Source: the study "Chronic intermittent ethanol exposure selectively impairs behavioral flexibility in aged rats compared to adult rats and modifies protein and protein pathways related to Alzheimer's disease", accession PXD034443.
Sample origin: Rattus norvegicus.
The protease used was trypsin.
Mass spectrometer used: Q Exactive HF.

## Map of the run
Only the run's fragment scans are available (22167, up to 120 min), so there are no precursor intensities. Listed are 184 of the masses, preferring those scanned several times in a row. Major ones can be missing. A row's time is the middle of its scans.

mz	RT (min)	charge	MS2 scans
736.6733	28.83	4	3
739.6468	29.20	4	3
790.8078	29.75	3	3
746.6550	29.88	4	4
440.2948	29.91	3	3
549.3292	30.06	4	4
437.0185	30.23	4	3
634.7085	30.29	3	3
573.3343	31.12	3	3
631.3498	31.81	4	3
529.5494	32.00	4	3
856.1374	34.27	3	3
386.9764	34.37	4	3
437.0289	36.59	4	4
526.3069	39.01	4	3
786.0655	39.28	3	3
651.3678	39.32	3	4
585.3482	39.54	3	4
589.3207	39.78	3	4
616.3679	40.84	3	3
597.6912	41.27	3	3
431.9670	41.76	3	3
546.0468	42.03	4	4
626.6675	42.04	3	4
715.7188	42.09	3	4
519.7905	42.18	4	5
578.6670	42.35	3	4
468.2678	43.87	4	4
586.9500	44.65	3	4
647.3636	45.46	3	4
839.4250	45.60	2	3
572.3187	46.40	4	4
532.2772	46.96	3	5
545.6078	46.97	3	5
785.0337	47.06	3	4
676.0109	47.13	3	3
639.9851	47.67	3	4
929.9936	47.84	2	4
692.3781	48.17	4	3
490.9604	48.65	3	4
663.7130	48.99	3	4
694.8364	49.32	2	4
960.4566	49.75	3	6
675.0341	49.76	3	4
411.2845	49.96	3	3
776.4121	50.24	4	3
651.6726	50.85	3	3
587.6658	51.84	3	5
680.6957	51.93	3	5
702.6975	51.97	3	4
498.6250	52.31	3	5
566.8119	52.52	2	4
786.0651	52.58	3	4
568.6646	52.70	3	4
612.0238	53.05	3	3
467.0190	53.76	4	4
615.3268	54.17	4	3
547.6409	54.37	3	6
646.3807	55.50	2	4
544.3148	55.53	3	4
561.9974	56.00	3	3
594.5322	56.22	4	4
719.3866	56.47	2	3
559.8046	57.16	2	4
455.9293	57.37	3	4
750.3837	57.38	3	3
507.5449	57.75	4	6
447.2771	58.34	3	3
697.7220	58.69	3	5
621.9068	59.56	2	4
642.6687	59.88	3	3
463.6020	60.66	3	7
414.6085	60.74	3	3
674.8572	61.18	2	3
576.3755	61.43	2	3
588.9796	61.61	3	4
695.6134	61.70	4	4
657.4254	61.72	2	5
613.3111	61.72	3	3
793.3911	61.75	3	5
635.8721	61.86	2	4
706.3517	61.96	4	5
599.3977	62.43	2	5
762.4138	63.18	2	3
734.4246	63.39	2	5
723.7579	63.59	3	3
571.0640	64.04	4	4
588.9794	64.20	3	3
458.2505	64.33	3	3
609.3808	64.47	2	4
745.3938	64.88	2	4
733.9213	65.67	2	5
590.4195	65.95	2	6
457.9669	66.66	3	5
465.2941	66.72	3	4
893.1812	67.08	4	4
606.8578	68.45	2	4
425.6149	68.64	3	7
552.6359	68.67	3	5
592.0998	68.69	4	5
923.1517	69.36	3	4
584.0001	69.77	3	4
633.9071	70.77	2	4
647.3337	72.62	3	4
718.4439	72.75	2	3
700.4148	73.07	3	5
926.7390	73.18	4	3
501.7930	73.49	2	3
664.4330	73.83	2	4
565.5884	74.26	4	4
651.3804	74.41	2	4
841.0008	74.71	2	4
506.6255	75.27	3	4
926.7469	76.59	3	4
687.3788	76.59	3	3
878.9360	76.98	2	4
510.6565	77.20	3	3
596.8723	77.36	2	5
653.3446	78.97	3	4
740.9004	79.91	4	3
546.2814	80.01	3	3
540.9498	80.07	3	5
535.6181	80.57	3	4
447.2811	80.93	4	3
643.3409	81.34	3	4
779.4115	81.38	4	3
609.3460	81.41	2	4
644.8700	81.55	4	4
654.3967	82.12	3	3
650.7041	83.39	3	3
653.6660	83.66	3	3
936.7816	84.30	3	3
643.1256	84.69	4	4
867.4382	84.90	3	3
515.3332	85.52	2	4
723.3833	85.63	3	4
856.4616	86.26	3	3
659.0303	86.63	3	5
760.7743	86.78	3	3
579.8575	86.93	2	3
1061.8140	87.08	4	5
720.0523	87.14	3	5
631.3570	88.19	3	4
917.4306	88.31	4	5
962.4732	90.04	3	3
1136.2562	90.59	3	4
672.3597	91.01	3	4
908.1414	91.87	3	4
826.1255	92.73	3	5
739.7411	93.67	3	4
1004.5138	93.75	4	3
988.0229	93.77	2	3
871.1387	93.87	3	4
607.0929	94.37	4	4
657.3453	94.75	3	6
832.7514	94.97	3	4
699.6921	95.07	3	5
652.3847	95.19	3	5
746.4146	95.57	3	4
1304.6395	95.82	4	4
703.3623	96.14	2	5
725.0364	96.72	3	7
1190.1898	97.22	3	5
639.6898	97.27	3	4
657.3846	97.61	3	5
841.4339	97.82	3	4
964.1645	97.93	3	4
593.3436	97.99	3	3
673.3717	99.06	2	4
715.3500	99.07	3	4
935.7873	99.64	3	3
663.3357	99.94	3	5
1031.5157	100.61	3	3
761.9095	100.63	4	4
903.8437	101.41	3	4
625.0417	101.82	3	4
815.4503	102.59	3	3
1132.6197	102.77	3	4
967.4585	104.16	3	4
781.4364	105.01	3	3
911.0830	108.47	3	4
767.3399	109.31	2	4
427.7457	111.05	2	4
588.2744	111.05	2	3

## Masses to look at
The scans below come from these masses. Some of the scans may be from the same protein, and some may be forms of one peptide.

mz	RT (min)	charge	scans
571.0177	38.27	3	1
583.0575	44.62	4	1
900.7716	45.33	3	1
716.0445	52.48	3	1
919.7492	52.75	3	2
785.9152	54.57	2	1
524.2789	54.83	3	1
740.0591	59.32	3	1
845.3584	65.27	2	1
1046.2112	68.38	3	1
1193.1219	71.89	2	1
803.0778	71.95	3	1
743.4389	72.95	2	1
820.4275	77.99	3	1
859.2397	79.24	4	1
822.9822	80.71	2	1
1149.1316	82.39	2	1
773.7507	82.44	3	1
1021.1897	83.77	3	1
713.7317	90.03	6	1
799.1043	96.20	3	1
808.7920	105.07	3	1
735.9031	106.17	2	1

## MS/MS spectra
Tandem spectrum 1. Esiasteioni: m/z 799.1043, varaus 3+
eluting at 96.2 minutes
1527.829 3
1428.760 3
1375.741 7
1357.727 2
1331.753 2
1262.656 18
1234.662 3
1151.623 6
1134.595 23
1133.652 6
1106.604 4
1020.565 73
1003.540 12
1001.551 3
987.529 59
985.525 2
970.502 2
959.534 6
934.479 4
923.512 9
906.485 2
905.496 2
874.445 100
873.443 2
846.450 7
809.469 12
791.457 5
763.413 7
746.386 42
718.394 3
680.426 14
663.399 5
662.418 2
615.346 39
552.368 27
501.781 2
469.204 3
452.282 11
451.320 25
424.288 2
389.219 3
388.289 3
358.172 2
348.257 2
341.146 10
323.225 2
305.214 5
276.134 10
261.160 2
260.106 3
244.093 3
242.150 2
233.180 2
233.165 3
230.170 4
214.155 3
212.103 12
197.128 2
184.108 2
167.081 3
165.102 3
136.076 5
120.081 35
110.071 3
Match: [+304.2071]-FYMQLFQLPNEQTK[+304.2071]
Certainty: almost certain
Other possibilities: none
Protein: 1-phosphatidylinositol 3-phosphate 5-kinase (Pikfyve, A0A8I5YBG1)
Fragment assignments:
y1: 451.320
y2: 552.368
y3: 680.426
y4: 809.469
y5: 923.512
y6: 1020.565
y7: 1133.652
b1: 452.282
b2: 615.346
b3: 746.386
b4: 874.445
b5: 987.529
b6: 1134.595
b7: 1262.656
b8: 1375.741
y3-18: 662.418
y3-17: 663.399
y4-18: 791.457
y5-18: 905.496
y5-17: 906.485
y6-17: 1003.540
y6-18^2+: 501.781
b5-17: 970.502
b8-18: 1357.727
a1: 424.288
a3: 718.394
a4: 846.450
a5: 959.534
a6: 1106.604
a7: 1234.662
internal PN-28: 184.108
internal PN: 212.103
internal QL-28: 214.155
internal LF-28: 233.165
internal QL: 242.150
internal NE: 244.093
internal MQ: 260.106
internal LF: 261.160
internal FQ: 276.134
internal PNE: 341.146
internal QLF: 389.219
internal PNEQ: 469.204
imm F: 120.081
imm Y: 136.076
tag ion: 305.214

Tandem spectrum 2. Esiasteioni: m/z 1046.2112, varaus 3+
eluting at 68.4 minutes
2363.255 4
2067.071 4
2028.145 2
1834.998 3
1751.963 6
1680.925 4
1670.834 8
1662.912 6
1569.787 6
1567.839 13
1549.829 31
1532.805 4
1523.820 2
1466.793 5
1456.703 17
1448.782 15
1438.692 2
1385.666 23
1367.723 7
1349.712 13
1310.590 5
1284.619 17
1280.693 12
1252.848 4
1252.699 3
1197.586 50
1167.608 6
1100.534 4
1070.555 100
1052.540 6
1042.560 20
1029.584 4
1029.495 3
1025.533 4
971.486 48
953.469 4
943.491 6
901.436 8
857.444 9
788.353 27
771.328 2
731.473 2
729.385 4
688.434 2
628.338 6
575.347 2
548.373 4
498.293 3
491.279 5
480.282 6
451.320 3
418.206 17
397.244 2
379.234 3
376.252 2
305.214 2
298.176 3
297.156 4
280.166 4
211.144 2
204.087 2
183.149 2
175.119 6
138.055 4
Match: [+304.2071]-GEHTQNVPLSVTLATSPAQLPSADGADR
Certainty: almost certain
Other possibilities: none
Protein: Dual E2 ubiquitin-conjugating enzyme/E3 ubiquitin-protein ligase BIRC6 (Birc6, A0A0G2JZ53)
Fragment assignments:
y1: 175.119
y4: 418.206
y8: 788.353
y9: 901.436
y10: 1029.495
y11: 1100.534
y12: 1197.586
y13: 1284.619
y14: 1385.666
y15: 1456.703
y16: 1569.787
y17: 1670.834
y21: 2067.071
b2: 491.279
b3: 628.338
b4: 729.385
b5: 857.444
b6: 971.486
b7: 1070.555
b8: 1167.608
b9: 1280.693
b10: 1367.723
b11: 1466.793
b12: 1567.839
b13: 1680.925
b14: 1751.963
y8-17: 771.328
y15-18: 1438.692
y21-17^2+: 1025.533
b6-18: 953.469
b7-18: 1052.540
b10-18: 1349.712
b11-18: 1448.782
b12-18: 1549.829
b13-18: 1662.912
b15-18: 1834.998
a6: 943.491
a7: 1042.560
a9: 1252.699
internal PL-28: 183.149
internal PL: 211.144
internal PLS-18: 280.166
internal PAQ: 297.156
internal PLS: 298.176
internal VPLS: 397.244
internal PLSVT: 498.293
tag ion: 305.214

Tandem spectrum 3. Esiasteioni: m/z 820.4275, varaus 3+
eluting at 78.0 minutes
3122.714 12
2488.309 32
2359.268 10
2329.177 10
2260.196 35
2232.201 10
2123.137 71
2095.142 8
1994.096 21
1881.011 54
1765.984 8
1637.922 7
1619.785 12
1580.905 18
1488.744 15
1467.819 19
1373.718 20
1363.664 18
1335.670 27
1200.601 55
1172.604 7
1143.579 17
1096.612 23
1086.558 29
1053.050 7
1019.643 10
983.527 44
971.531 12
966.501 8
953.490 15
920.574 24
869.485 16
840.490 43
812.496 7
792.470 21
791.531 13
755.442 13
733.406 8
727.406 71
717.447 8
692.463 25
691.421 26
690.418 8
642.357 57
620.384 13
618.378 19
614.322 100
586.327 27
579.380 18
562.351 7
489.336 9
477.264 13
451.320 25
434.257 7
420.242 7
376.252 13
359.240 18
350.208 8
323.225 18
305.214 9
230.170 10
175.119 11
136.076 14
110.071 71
Match: [+304.2071]-DGHLLMDGGYINNLPADIAR
Certainty: almost certain
Other possibilities: none
Protein: Patatin-like phospholipase domain containing 6 (Pnpla6, M0R715)
Fragment assignments:
y1: 175.119
y3: 359.240
y6: 642.357
y7: 755.442
y8: 869.485
y9: 983.527
y10: 1096.612
y13: 1373.718
y14: 1488.744
y15: 1619.785
b1: 420.242
b2: 477.264
b3: 614.322
b4: 727.406
b5: 840.490
b6: 971.531
b7: 1086.558
b8: 1143.579
b9: 1200.601
b10: 1363.664
y9-17: 966.501
a3: 586.327
a5: 812.496
a9: 1172.604
a10: 1335.670
imm H: 110.071
imm Y: 136.076
tag ion: 305.214

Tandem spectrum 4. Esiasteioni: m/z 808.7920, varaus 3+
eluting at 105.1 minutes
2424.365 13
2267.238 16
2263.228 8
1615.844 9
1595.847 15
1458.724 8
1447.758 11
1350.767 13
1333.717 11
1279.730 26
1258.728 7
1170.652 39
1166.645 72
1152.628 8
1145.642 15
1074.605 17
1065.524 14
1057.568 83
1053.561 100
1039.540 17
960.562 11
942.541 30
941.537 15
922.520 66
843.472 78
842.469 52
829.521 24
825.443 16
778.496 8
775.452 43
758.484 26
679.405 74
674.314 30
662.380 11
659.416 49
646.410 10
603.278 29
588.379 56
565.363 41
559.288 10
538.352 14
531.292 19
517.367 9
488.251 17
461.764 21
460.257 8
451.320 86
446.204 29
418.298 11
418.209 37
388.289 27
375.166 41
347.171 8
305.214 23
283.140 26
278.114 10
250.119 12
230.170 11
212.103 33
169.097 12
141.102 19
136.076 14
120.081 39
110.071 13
Match: [+304.2071]-LVEEFMLLANMAVAHK[+304.2071]
Certainty: almost certain
Other possibilities: none
Protein: DIS3-like exonuclease 2 (Dis3l2, A0A0G2K6W6)
Fragment assignments:
y1: 451.320
y2: 588.379
y3: 659.416
y4: 758.484
y5: 829.521
y6: 960.562
y7: 1074.605
y8: 1145.642
y9: 1258.728
b1: 418.298
b2: 517.367
b3: 646.410
b4: 775.452
b5: 922.520
b6: 1053.561
b7: 1166.645
b8: 1279.730
b9: 1350.767
b11: 1595.847
prec: 2424.365
imm H: 110.071
imm F: 120.081
tag ion: 305.214

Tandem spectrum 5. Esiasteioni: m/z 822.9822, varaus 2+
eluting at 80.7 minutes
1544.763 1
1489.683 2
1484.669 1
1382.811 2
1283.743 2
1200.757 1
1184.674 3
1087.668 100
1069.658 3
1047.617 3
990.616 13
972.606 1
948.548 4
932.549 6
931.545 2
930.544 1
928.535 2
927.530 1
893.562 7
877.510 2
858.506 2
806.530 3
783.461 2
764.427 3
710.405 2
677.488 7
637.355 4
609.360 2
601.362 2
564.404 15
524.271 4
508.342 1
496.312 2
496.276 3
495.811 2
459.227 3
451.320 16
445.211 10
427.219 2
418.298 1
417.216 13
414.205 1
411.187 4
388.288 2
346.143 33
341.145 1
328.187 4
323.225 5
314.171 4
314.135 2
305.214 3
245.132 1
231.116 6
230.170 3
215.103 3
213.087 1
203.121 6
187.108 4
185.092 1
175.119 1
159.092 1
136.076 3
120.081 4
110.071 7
Match: MVDVIPPSEILK[+304.2071]
Certainty: almost certain
Other possibilities: none
Protein: Mitochondrial proton/calcium exchanger protein (Letm1, Q5XIN6)
Fragment assignments:
y1: 451.320
y2: 564.404
y3: 677.488
y4: 806.530
y5: 893.562
y6: 990.616
y6^2+: 495.811
y7: 1087.668
y8: 1200.757
b2: 231.116
b3: 346.143
b4: 445.211
y6-18: 972.606
y7-18: 1069.658
a2: 203.121
a4: 417.216
internal PS: 185.092
internal VD-28: 187.108
internal VD: 215.103
internal PSE: 314.135
internal VDV: 314.171
internal DVI: 328.187
internal PPSE: 411.187
internal PSEI: 427.219
internal PPSEI: 524.271
internal PPSEIL: 637.355
tag ion: 305.214
y6^2+ isotope: 496.312

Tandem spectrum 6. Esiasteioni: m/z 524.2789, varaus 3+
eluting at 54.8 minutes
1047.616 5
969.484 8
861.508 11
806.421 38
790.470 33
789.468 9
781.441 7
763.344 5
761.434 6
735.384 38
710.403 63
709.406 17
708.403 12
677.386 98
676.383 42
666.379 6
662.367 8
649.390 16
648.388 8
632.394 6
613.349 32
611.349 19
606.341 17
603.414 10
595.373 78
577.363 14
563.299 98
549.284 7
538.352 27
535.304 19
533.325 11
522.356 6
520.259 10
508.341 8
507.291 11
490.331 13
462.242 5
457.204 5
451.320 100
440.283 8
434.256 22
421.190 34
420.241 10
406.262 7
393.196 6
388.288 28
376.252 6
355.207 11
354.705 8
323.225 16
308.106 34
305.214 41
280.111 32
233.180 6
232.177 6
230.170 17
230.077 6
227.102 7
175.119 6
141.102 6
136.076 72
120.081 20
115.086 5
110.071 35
Match: C[+57.0215]FIVGADNVGSK[+304.2071]
Certainty: almost certain
Other possibilities: none
Protein: Large ribosomal subunit protein uL10 (Rplp0, P19945)
Fragment assignments:
y1: 451.320
y2: 538.352
y3: 595.373
b2: 308.106
b3: 421.190
b4: 520.259
b7: 763.344
y3-18: 577.363
y5-18: 790.470
a2: 280.111
a3: 393.196
imm F: 120.081
tag ion: 305.214

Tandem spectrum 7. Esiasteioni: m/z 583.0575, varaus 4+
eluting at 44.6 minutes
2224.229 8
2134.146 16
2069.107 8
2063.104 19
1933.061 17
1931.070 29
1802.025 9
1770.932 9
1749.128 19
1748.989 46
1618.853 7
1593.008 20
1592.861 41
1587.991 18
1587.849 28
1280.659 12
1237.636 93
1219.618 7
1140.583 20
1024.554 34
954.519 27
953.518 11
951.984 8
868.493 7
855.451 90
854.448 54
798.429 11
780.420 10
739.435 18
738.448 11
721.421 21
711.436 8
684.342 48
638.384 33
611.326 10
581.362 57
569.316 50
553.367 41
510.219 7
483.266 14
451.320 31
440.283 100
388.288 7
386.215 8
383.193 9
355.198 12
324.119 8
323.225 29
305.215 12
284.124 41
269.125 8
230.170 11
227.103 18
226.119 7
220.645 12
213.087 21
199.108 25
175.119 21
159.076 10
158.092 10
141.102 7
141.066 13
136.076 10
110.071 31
Match: [+304.2071]-YLGTQPEPDAVGLDSGHIR
Certainty: almost certain
Other possibilities: none
Protein: Thiosulfate sulfurtransferase (Tst, P24329)
Fragment assignments:
y1: 175.119
y5: 569.316
y6: 684.342
y8: 854.448
y9: 953.518
y10: 1024.554
b2: 581.362
b3: 638.384
b4: 739.435
y1-17: 158.092
y12-17: 1219.618
b4-18: 721.421
a1: 440.283
a2: 553.367
a4: 711.436
internal PDA: 284.124
internal PDAV: 383.193
internal PEPDA: 510.219
imm H: 110.071
imm Y: 136.076
tag ion: 305.215

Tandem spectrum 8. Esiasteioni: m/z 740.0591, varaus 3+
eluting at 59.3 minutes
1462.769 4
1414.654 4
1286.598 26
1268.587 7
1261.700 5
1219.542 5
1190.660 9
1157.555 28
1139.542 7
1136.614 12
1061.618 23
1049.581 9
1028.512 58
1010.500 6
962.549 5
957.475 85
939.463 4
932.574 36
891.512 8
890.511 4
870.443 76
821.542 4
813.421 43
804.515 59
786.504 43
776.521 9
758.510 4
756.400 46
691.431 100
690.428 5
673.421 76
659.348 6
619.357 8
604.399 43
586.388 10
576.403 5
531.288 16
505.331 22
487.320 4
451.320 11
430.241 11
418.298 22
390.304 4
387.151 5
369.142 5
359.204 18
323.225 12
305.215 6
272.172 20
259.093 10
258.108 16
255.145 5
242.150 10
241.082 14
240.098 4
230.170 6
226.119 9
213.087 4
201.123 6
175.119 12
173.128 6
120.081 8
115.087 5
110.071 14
Match: [+304.2071]-ISVSLQEEASGGPQTASPR
Certainty: almost certain
Other possibilities: none
Protein: Patatin-like phospholipase domain containing 6 (Pnpla6, M0R715)
Fragment assignments:
y1: 175.119
y2: 272.172
y3: 359.204
y4: 430.241
y5: 531.288
y6: 659.348
y7: 756.400
y8: 813.421
y9: 870.443
y10: 957.475
y11: 1028.512
y12: 1157.555
y13: 1286.598
y14: 1414.654
b1: 418.298
b2: 505.331
b3: 604.399
b4: 691.431
b5: 804.515
b6: 932.574
b7: 1061.618
b8: 1190.660
b9: 1261.700
b12: 1462.769
y2-17: 255.145
y10-18: 939.463
y11-18: 1010.500
y12-18: 1139.542
y13-18: 1268.587
b2-18: 487.320
b3-18: 586.388
b4-18: 673.421
b5-18: 786.504
a1: 390.304
a3: 576.403
a5: 776.521
internal SL-28: 173.128
internal SL: 201.123
internal PQ: 226.119
internal QE-18: 240.098
internal EE-18: 241.082
internal LQ: 242.150
internal QE: 258.108
internal EE: 259.093
internal QEE-18: 369.142
internal QEE: 387.151
tag ion: 305.215

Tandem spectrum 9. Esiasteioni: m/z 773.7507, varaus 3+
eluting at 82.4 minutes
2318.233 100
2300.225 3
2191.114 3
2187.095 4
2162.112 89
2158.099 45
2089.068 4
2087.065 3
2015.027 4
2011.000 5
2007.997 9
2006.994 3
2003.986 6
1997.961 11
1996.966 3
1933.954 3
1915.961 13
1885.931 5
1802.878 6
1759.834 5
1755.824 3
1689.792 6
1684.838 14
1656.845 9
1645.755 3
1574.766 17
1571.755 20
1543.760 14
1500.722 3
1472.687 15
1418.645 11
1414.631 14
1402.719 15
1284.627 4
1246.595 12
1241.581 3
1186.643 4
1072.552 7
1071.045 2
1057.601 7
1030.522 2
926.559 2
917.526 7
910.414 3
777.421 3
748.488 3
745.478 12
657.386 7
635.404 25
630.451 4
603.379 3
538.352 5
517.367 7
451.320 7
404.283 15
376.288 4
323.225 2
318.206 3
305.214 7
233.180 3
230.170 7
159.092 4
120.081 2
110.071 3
Match: [+304.2071]-VILDGDSEEMGVIPSK[+304.2071] with a sodium ion in place of a proton (+21.982 Da); the site is not settled
Certainty: highly likely
Other possibilities: none
Protein: Disks large homolog 2 (Dlg2, Q63622)
Fragment assignments:
y1: 451.320
y2: 538.352
y3: 635.404
y3^2+: 318.206
y4: 748.488
y8: 1186.643
y10: 1402.719
y12: 1574.766
y13: 1689.792
y14: 1802.878
y15: 1915.961
b1: 404.283
b2: 517.367
b3: 630.451
b4: 745.478
b6: 917.526
b9: 1284.627
b11: 1472.687
b12: 1571.755
b13: 1684.838
y11-17: 1500.722
a1: 376.288
a12: 1543.760
a13: 1656.845
tag ion: 305.214

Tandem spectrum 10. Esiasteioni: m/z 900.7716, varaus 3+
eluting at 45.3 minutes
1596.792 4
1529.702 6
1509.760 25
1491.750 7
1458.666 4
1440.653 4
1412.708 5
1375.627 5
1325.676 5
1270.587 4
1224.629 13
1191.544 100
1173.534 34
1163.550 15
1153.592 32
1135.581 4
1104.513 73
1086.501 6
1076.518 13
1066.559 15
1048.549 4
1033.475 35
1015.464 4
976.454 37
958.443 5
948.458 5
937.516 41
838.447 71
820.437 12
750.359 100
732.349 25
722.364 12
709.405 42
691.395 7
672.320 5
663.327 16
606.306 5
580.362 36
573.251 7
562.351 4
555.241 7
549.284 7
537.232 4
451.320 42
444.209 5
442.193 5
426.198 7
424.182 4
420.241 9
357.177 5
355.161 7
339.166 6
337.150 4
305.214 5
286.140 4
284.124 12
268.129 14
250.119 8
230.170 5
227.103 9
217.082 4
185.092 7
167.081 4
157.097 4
Match: [+304.2071]-DEGGSPEGASPSTASEVEEEK[+304.2071]
Certainty: almost certain
Other possibilities: none
Protein: Patatin-like phospholipase domain containing 6 (Pnpla6, M0R715)
Fragment assignments:
y1: 451.320
y2: 580.362
y3: 709.405
y4: 838.447
y5: 937.516
y6: 1066.559
y7: 1153.592
y8: 1224.629
y9: 1325.676
y10: 1412.708
y11: 1509.760
y12: 1596.792
y19^2+: 1076.518
b1: 420.241
b2: 549.284
b3: 606.306
b4: 663.327
b5: 750.359
b7: 976.454
b8: 1033.475
b9: 1104.513
b10: 1191.544
b12: 1375.627
y2-18: 562.351
y3-18: 691.395
y4-18: 820.437
y6-18: 1048.549
y7-18: 1135.581
y11-18: 1491.750
b5-18: 732.349
b7-18: 958.443
b8-18: 1015.464
b9-18: 1086.501
b10-18: 1173.534
b11-18: 1270.587
b13-18: 1458.666
b14-18: 1529.702
a5: 722.364
a7: 948.458
a10: 1163.550
internal SP-28: 157.097
internal SP-18: 167.081
internal SP: 185.092
internal SE: 217.082
internal PE: 227.103
internal PST-18: 268.129
internal PEG: 284.124
internal PST: 286.140
internal PEGA: 355.161
internal PSTA: 357.177
internal PEGAS: 442.193
internal PSTAS: 444.209
internal PSTASE: 573.251
tag ion: 305.214

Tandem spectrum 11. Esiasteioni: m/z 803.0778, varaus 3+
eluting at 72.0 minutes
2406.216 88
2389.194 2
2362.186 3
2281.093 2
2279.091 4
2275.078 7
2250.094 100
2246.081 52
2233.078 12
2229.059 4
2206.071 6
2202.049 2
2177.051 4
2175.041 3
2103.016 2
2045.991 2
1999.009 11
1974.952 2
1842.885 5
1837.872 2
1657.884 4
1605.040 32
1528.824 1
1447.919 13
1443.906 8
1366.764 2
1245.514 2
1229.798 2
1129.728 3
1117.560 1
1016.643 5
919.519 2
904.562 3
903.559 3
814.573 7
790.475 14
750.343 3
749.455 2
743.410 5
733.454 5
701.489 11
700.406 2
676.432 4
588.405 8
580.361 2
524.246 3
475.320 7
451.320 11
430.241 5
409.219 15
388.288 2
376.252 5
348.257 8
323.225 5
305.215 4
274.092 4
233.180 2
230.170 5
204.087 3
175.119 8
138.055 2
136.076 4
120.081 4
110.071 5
Match: unassigned

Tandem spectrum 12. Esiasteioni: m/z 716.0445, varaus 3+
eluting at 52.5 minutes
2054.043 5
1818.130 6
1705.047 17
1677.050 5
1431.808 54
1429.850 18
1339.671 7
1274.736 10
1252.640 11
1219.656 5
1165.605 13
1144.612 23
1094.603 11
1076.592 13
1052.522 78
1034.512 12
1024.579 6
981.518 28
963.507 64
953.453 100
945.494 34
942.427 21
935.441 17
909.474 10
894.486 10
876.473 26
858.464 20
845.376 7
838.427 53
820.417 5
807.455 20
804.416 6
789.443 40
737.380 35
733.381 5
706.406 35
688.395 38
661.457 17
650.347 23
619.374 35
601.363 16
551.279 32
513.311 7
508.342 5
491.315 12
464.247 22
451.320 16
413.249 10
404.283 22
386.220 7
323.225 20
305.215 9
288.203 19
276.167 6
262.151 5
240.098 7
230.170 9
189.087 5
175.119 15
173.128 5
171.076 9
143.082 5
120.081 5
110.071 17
Match: [+304.2071]-VSQSTSSLVDTSVSTTSR
Certainty: almost certain
Other possibilities: none
Protein: Patatin-like phospholipase domain containing 6 (Pnpla6, M0R715)
Fragment assignments:
y1: 175.119
y2: 262.151
y4: 464.247
y5: 551.279
y6: 650.347
y7: 737.380
y8: 838.427
y9: 953.453
y10: 1052.522
y11: 1165.605
y12: 1252.640
y13: 1339.671
b1: 404.283
b2: 491.315
b3: 619.374
b4: 706.406
b5: 807.455
b6: 894.486
b7: 981.518
b8: 1094.603
y8-18: 820.417
y9-18: 935.441
y10-18: 1034.512
b3-18: 601.363
b4-18: 688.395
b5-18: 789.443
b6-18: 876.473
b7-18: 963.507
b8-18: 1076.592
internal ST-18: 171.076
internal ST: 189.087
tag ion: 305.215

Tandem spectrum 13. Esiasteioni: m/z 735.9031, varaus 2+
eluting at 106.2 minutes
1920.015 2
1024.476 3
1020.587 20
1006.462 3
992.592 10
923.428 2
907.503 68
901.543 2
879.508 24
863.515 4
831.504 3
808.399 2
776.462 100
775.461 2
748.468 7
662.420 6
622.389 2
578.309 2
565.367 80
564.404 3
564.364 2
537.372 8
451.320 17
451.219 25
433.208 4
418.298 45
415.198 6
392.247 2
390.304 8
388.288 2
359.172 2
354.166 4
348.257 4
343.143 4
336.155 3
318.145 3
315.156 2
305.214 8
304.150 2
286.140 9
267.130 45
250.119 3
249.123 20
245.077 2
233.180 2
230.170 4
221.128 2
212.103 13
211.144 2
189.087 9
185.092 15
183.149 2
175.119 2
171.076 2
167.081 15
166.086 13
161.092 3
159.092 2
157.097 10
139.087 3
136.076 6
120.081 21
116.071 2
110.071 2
Match: [+304.2071]-LFPNMLPSTF
Certainty: almost certain
Other possibilities: none
Protein: Mitochondrial proton/calcium exchanger protein (Letm1, Q5XIN6)
Fragment assignments:
y1: 166.086
y3: 354.166
y4: 451.219
b1: 418.298
b2: 565.367
b3: 662.420
b4: 776.462
b5: 907.503
b6: 1020.587
y2-18: 249.123
y3-18: 336.155
y4-18: 433.208
a1: 390.304
a2: 537.372
a4: 748.468
a5: 879.508
a6: 992.592
internal PS-28: 157.097
internal ST-28: 161.092
internal PS-18: 167.081
internal ST-18: 171.076
internal LP-28: 183.149
internal PS: 185.092
internal ST: 189.087
internal LP: 211.144
internal PN: 212.103
internal PST: 286.140
internal PNM: 343.143
internal FPN: 359.172
imm F: 120.081
tag ion: 305.214

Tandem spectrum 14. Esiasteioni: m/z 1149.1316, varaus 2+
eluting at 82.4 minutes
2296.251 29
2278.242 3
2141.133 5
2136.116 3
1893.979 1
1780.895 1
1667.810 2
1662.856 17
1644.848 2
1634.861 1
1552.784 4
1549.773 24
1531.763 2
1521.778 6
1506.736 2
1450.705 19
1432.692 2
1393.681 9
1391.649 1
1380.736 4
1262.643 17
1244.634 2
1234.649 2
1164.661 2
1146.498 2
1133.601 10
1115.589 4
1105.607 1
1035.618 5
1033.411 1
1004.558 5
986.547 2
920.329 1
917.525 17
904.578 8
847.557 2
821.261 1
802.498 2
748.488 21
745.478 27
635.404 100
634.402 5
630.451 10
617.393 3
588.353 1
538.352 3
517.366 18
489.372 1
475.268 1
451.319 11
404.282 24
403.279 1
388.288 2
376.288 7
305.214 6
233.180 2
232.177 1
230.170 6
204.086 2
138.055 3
Compared with scan 9, the neutral mass is about 21.98 Da lighter. Recurring here: that scan's b2, b3, b4, b6, y1, y2, y3 and y4. Shifted by that mass: that scan's b9 to 1262.643, b11 to 1450.705, b12 to 1549.773, b13 to 1662.856, y8 to 1164.661.
Match: [+304.2071]-VILDGDSEEMGVIPSK[+304.2071]
Certainty: almost certain
Other possibilities: none
Protein: Disks large homolog 2 (Dlg2, Q63622)
Fragment assignments:
y1: 451.319
y2: 538.352
y3: 635.404
y4: 748.488
y5: 847.557
y6: 904.578
y7: 1035.618
y8: 1164.661
y10: 1380.736
y12: 1552.784
y13: 1667.810
y14: 1780.895
y15: 1893.979
b1: 404.282
b2: 517.366
b3: 630.451
b4: 745.478
b5: 802.498
b6: 917.525
b7: 1004.558
b8: 1133.601
b9: 1262.643
b10: 1393.681
b11: 1450.705
b12: 1549.773
b13: 1662.856
y3-18: 617.393
b7-18: 986.547
b8-18: 1115.589
b9-18: 1244.634
b11-18: 1432.692
b12-18: 1531.763
b13-18: 1644.848
a1: 376.288
a2: 489.372
a8: 1105.607
a9: 1234.649
a12: 1521.778
a13: 1634.861
tag ion: 305.214

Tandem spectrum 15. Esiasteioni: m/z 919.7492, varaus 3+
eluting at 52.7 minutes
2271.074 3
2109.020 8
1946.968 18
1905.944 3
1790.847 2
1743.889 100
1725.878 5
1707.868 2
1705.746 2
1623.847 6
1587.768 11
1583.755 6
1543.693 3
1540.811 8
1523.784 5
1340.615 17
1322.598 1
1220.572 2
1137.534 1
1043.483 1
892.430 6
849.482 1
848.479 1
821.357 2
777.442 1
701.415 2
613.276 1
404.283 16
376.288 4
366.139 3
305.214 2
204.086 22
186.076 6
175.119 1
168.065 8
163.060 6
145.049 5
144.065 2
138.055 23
Match: [+304.2071]-VPAELN[+1216.4229]GSMYR
Certainty: highly likely
Other possibilities: none
Protein: Immunoglobulin superfamily member 21 (Igsf21, M0RAS4)
Fragment assignments:
y1: 175.119
y5: 613.276
y10: 1137.534
b1: 404.283
b4: 701.415
a1: 376.288
ox HexNAc fragment: 138.055
ox HexNAc fragment: 144.065
ox HexNAc-2H2O: 168.065
ox HexNAc-H2O: 186.076
ox HexNAc: 204.086
ox HexHexNAc: 366.139
Y0: 1540.811
Y1: 1743.889
Y2: 1946.968
Y3: 2109.020
Y4: 2271.074
tag ion: 305.214

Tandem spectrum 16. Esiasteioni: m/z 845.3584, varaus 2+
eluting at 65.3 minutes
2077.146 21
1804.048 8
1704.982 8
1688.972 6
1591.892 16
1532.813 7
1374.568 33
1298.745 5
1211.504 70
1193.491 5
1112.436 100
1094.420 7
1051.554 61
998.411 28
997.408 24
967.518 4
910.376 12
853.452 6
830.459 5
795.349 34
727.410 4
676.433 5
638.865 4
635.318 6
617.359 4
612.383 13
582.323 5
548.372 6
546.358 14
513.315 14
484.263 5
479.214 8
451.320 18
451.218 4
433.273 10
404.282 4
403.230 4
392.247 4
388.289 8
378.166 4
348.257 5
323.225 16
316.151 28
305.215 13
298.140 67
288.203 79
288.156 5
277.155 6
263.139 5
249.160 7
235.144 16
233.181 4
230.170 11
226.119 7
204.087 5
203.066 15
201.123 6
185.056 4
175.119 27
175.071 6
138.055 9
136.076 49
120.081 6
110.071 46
Match: DSLYVDSDC[+57.0215]TMDIR
Certainty: almost certain
Other possibilities: none
Protein: Profilin-2 (Pfn2, Q9EPC6)
Fragment assignments:
y1: 175.119
y2: 288.203
y3: 403.230
y5: 635.318
y6: 795.349
y7: 910.376
y8: 997.408
y9: 1112.436
y10: 1211.504
y11: 1374.568
b2: 203.066
b3: 316.151
b4: 479.214
y9-18: 1094.420
y10-18: 1193.491
b2-18: 185.056
b3-18: 298.140
a2: 175.071
a3: 288.156
a4: 451.218
internal SL: 201.123
internal YV-28: 235.144
internal LY-28: 249.160
internal YV: 263.139
internal LY: 277.155
internal YVD: 378.166
imm Y: 136.076
y8 isotope: 998.411

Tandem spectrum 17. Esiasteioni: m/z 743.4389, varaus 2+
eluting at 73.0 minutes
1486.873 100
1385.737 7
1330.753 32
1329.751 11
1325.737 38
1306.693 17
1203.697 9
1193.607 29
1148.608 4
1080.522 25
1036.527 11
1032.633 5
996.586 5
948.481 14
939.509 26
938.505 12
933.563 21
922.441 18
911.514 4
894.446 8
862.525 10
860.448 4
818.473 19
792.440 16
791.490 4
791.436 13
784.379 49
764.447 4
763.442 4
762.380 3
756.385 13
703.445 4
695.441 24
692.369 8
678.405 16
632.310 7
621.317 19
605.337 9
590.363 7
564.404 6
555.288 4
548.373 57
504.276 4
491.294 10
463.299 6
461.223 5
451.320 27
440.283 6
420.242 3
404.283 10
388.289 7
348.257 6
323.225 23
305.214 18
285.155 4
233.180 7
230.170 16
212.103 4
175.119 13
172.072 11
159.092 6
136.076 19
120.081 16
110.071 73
Match: [+304.2071]-WNSVFPK[+304.2071]
Certainty: almost certain
Other possibilities: none
Protein: Dual E2 ubiquitin-conjugating enzyme/E3 ubiquitin-protein ligase BIRC6 (Birc6, A0A0G2JZ53)
Fragment assignments:
y1: 451.320
y2: 548.373
y3: 695.441
b1: 491.294
b2: 605.337
b3: 692.369
b4: 791.436
b5: 938.505
a1: 463.299
a4: 763.442
imm F: 120.081
imm W: 159.092
tag ion: 305.214

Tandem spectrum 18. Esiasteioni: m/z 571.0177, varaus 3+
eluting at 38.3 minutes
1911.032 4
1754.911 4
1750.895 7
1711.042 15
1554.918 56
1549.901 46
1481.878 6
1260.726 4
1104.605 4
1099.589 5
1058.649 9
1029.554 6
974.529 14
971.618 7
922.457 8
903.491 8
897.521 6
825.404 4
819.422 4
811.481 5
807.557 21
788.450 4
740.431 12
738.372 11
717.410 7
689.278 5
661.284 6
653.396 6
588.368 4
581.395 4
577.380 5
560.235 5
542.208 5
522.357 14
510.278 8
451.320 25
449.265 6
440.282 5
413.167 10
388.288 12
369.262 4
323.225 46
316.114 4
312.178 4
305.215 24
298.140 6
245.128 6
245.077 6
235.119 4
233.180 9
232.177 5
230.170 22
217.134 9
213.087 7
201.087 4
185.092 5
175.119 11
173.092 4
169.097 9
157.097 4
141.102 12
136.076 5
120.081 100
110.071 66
Match: [+304.2071]-K[+304.2071]AYSMAK[+304.2071]
Certainty: highly likely
Other possibilities: none
Protein: Profilin-2 (Pfn2, Q9EPC6)
Fragment assignments:
y1: 451.320
y2: 522.357
y3: 653.396
y4: 740.431
y5: 903.491
y6: 974.529
b1^2+: 369.262
b3: 971.618
b4: 1058.649
b6: 1260.726
prec: 1711.042
imm Y: 136.076
tag ion: 305.215

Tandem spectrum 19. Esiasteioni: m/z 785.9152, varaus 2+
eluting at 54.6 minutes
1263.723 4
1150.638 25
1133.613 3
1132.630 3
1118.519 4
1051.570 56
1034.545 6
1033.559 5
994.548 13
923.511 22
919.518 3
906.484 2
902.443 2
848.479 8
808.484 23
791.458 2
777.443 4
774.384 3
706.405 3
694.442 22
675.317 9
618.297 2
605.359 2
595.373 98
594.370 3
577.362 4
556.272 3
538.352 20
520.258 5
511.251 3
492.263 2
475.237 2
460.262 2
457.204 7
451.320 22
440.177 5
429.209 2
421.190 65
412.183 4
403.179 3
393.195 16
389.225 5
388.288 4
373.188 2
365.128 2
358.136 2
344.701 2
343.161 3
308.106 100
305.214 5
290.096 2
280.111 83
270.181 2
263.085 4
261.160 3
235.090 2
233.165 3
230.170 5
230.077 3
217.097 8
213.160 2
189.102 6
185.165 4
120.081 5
Same neutral mass as scan 6, in a different charge state and at about the same time. Recurring here: scan 6's b2, b3, b4, y1, y2 and y3.
Match: C[+57.0215]FIVGADNVGSK[+304.2071]
Certainty: almost certain
Other possibilities: none
Protein: Large ribosomal subunit protein uL10 (Rplp0, P19945)
Fragment assignments:
y1: 451.320
y2: 538.352
y3: 595.373
y4: 694.442
y5: 808.484
y6: 923.511
y7: 994.548
y8: 1051.570
y9: 1150.638
y10: 1263.723
b2: 308.106
b3: 421.190
b4: 520.258
y3-18: 577.362
y5-17: 791.458
y6-17: 906.484
y8-18: 1033.559
y8-17: 1034.545
y9-18: 1132.630
y9-17: 1133.613
b2-18: 290.096
b3-18: 403.179
a2: 280.111
a3: 393.195
a4: 492.263
internal IV-28: 185.165
internal IV: 213.160
internal DN: 230.077
internal FI-28: 233.165
internal FI: 261.160
internal IVG: 270.181
internal VGAD: 343.161
internal GADN: 358.136
imm F: 120.081
tag ion: 305.214

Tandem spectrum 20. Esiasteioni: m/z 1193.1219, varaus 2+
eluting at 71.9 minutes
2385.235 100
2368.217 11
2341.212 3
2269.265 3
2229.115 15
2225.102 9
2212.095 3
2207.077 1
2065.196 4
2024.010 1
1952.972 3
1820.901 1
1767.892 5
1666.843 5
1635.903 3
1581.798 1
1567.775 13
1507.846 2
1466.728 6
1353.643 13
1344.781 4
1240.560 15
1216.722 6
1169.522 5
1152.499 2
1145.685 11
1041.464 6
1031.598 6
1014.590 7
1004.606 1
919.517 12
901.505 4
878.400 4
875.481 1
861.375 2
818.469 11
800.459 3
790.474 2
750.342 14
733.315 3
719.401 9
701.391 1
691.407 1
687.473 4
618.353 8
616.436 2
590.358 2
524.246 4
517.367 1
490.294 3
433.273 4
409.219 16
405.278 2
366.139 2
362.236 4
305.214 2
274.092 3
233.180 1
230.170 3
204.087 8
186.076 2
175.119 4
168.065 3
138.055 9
Match: [+304.2071]-GAGQTVTIIAQYQPEDYAR
Certainty: almost certain
Other possibilities: none
Protein: Disks large homolog 2 (Dlg2, Q63622)
Fragment assignments:
y1: 175.119
y3: 409.219
y4: 524.246
y6: 750.342
y7: 878.400
y8: 1041.464
y9: 1169.522
y10: 1240.560
y11: 1353.643
y12: 1466.728
y13: 1567.775
y14: 1666.843
y15: 1767.892
y17: 1952.972
y18: 2024.010
b1: 362.236
b2: 433.273
b3: 490.294
b4: 618.353
b5: 719.401
b6: 818.469
b7: 919.517
b9: 1145.685
b10: 1216.722
b11: 1344.781
b12: 1507.846
b13: 1635.903
y6-17: 733.315
y7-17: 861.375
y9-17: 1152.499
b5-18: 701.391
b6-18: 800.459
b7-18: 901.505
b8-18: 1014.590
a2: 405.278
a4: 590.358
a5: 691.407
a6: 790.474
prec: 2385.235
tag ion: 305.214

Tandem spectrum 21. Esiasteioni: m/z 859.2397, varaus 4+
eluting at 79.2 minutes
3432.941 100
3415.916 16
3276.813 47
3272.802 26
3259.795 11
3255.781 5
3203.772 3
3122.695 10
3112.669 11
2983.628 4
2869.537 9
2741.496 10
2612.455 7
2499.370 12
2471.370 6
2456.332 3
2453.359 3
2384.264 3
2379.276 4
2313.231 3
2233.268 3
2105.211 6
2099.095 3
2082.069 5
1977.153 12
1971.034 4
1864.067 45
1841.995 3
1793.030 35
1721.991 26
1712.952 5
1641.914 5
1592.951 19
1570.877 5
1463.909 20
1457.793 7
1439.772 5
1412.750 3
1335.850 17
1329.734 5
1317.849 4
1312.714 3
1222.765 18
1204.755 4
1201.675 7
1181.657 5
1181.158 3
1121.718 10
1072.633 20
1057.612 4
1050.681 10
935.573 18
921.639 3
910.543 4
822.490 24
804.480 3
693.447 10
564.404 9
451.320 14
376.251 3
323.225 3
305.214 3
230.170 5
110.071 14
Match: [+304.2071]-AK[+304.2071]LEATLQEEAAIQQEHLEELK[+304.2071]
Certainty: almost certain
Other possibilities: none
Protein: Mitochondrial proton/calcium exchanger protein (Letm1, Q5XIN6)
Fragment assignments:
y1: 451.320
y2: 564.404
y3: 693.447
y4: 822.490
y5: 935.573
y6: 1072.633
y7: 1201.675
y8: 1329.734
y9: 1457.793
y10: 1570.877
y11: 1641.914
y12: 1712.952
y13: 1841.995
y14: 1971.034
y15: 2099.095
y17: 2313.231
y18: 2384.264
b1: 376.251
b3: 921.639
b4: 1050.681
b5: 1121.718
b6: 1222.765
b7: 1335.850
b8: 1463.909
b9: 1592.951
b10: 1721.991
b11: 1793.030
b12: 1864.067
b13: 1977.153
b14: 2105.211
b15: 2233.268
b16^2+: 1181.657
b17: 2499.370
b18: 2612.455
b19: 2741.496
b21: 2983.628
y4-18: 804.480
y8-17: 1312.714
y9-18: 1439.772
y15-17: 2082.069
b6-18: 1204.755
b7-18: 1317.849
a17: 2471.370
imm H: 110.071
tag ion: 305.214

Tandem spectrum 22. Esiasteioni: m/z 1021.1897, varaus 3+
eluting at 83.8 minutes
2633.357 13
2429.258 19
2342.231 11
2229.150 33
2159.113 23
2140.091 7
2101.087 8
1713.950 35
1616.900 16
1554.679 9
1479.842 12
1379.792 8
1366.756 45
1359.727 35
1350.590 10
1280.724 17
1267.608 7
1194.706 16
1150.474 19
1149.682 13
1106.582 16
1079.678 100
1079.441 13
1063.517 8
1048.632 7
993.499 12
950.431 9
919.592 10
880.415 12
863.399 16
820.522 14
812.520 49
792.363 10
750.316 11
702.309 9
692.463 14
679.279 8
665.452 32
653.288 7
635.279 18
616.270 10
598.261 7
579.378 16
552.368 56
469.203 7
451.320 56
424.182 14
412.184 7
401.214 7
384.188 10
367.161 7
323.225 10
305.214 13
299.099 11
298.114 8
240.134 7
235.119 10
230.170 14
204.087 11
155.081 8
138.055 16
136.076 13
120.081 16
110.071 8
Match: GNSGLGFSIAGGTDNPHIGDDPGIFITK[+304.2071]
Certainty: almost certain
Other possibilities: none
Protein: Disks large homolog 2 (Dlg2, Q63622)
Fragment assignments:
y1: 451.320
y2: 552.368
y3: 665.452
y4: 812.520
y7: 1079.678
y8: 1194.706
y10: 1366.756
y11: 1479.842
y12: 1616.900
y13: 1713.950
y17: 2101.087
y19: 2229.150
y20: 2342.231
y21: 2429.258
y23: 2633.357
y18-18: 2140.091
b4-18: 298.114
b4-17: 299.099
b5-17: 412.184
b6-17: 469.203
b7-17: 616.270
internal PG: 155.081
internal PH: 235.119
internal PHIGDD: 635.279
imm H: 110.071
imm F: 120.081
tag ion: 305.214

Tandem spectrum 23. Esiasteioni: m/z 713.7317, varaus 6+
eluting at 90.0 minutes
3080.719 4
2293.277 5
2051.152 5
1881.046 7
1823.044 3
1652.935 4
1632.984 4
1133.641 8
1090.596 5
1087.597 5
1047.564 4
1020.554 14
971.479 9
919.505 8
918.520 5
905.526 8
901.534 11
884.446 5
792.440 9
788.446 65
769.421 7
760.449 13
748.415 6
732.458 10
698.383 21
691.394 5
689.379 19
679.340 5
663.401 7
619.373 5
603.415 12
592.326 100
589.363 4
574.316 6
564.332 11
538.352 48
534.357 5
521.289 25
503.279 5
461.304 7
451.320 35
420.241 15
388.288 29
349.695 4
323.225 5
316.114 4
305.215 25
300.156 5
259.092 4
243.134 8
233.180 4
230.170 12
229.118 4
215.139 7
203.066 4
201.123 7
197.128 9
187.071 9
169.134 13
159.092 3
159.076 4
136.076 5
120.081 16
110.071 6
Match: [+304.2071]-DTAPVLEGLK[+304.2071]GEEITK[+304.2071]EEIDILSDAC[+57.0215]SK[+304.2071]
Certainty: almost certain
Other possibilities: none
Protein: Mitochondrial proton/calcium exchanger protein (Letm1, Q5XIN6)
Fragment assignments:
y1: 451.320
y2: 538.352
y3: 698.383
y3^2+: 349.695
y4: 769.421
y5: 884.446
y6: 971.479
b1: 420.241
b2: 521.289
b3: 592.326
b4: 689.379
b5: 788.446
b6: 901.534
b8: 1087.597
b10: 1632.984
b20: 3080.719
b2-18: 503.279
b3-18: 574.316
a3: 564.332
a5: 760.449
internal EG-28: 159.076
internal PV-28: 169.134
internal EG: 187.071
internal PV: 197.128
internal LS: 201.123
internal SD: 203.066
internal IT: 215.139
internal ID: 229.118
internal LE: 243.134
internal EE: 259.092
internal LEG: 300.156
internal GEE: 316.114
internal TK[+304.2071]: 534.357
internal GLK[+304.2071]: 603.415
internal K[+304.2071]GE: 619.373
internal TK[+304.2071]E: 663.401
internal K[+304.2071]EE: 691.394
internal EGLK[+304.2071]: 732.458
internal K[+304.2071]GEE: 748.415
internal TK[+304.2071]EE: 792.440
tag ion: 305.215

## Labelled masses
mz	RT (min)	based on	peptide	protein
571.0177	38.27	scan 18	[+304.2071]-K[+304.2071]AYSMAK[+304.2071]	Pfn2
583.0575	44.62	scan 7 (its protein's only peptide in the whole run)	[+304.2071]-YLGTQPEPDAVGLDSGHIR	Tst (rests on one peptide)
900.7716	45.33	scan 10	[+304.2071]-DEGGSPEGASPSTASEVEEEK[+304.2071]	Pnpla6
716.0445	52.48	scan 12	[+304.2071]-VSQSTSSLVDTSVSTTSR	Pnpla6
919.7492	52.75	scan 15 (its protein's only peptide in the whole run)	[+304.2071]-VPAELN[+1216.4229]GSMYR	Igsf21 (rests on one peptide)
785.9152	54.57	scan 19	C[+57.0215]FIVGADNVGSK[+304.2071]	Rplp0
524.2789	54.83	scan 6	C[+57.0215]FIVGADNVGSK[+304.2071]	Rplp0
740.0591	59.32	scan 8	[+304.2071]-ISVSLQEEASGGPQTASPR	Pnpla6
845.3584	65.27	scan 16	DSLYVDSDC[+57.0215]TMDIR	Pfn2
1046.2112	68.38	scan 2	[+304.2071]-GEHTQNVPLSVTLATSPAQLPSADGADR	Birc6
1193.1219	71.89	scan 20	[+304.2071]-GAGQTVTIIAQYQPEDYAR	Dlg2
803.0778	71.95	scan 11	unlabelled	-
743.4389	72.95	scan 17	[+304.2071]-WNSVFPK[+304.2071]	Birc6
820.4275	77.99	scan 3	[+304.2071]-DGHLLMDGGYINNLPADIAR	Pnpla6
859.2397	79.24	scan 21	[+304.2071]-AK[+304.2071]LEATLQEEAAIQQEHLEELK[+304.2071]	Letm1
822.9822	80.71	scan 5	MVDVIPPSEILK[+304.2071]	Letm1
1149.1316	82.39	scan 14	[+304.2071]-VILDGDSEEMGVIPSK[+304.2071]	Dlg2
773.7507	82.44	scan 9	[+304.2071]-VILDGDSEEMGVIPSK[+304.2071] plus a sodium ion in place of a proton (+21.982 Da), site not determined	Dlg2
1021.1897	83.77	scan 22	GNSGLGFSIAGGTDNPHIGDDPGIFITK[+304.2071]	Dlg2
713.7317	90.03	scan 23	[+304.2071]-DTAPVLEGLK[+304.2071]GEEITK[+304.2071]EEIDILSDAC[+57.0215]SK[+304.2071]	Letm1
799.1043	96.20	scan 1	[+304.2071]-FYMQLFQLPNEQTK[+304.2071]	Pikfyve
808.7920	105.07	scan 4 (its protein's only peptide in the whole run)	[+304.2071]-LVEEFMLLANMAVAHK[+304.2071]	Dis3l2 (rests on one peptide)
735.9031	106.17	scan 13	[+304.2071]-LFPNMLPSTF	Letm1

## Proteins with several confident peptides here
- Scans 2 and 17: 2 peptides of Dual E2 ubiquitin-conjugating enzyme/E3 ubiquitin-protein ligase BIRC6 (Birc6, A0A0G2JZ53). These scans cover residues 420-447 and 766-772 of its 4949 residues.
- Scans 3, 8, 10 and 12: 4 peptides of Patatin-like phospholipase domain containing 6 (Pnpla6, M0R715). These scans cover residues 99-116, 430-448, 1113-1132 and 1320-1340 of its 1356 residues.
- Scans 5, 13, 21 and 23: 4 peptides of Mitochondrial proton/calcium exchanger protein (Letm1, Q5XIN6). These scans cover residues 230-239, 463-484 and 514-553 of its 739 residues.
- Scans 9, 14, 20 and 22: 3 peptides of Disks large homolog 2 (Dlg2, Q63622). These scans cover residues 104-131, 489-507 and 584-599 of its 852 residues.
- Scans 16 and 18: 2 peptides of Profilin-2 (Pfn2, Q9EPC6). These scans cover residues 76-89 and 127-133 of its 140 residues.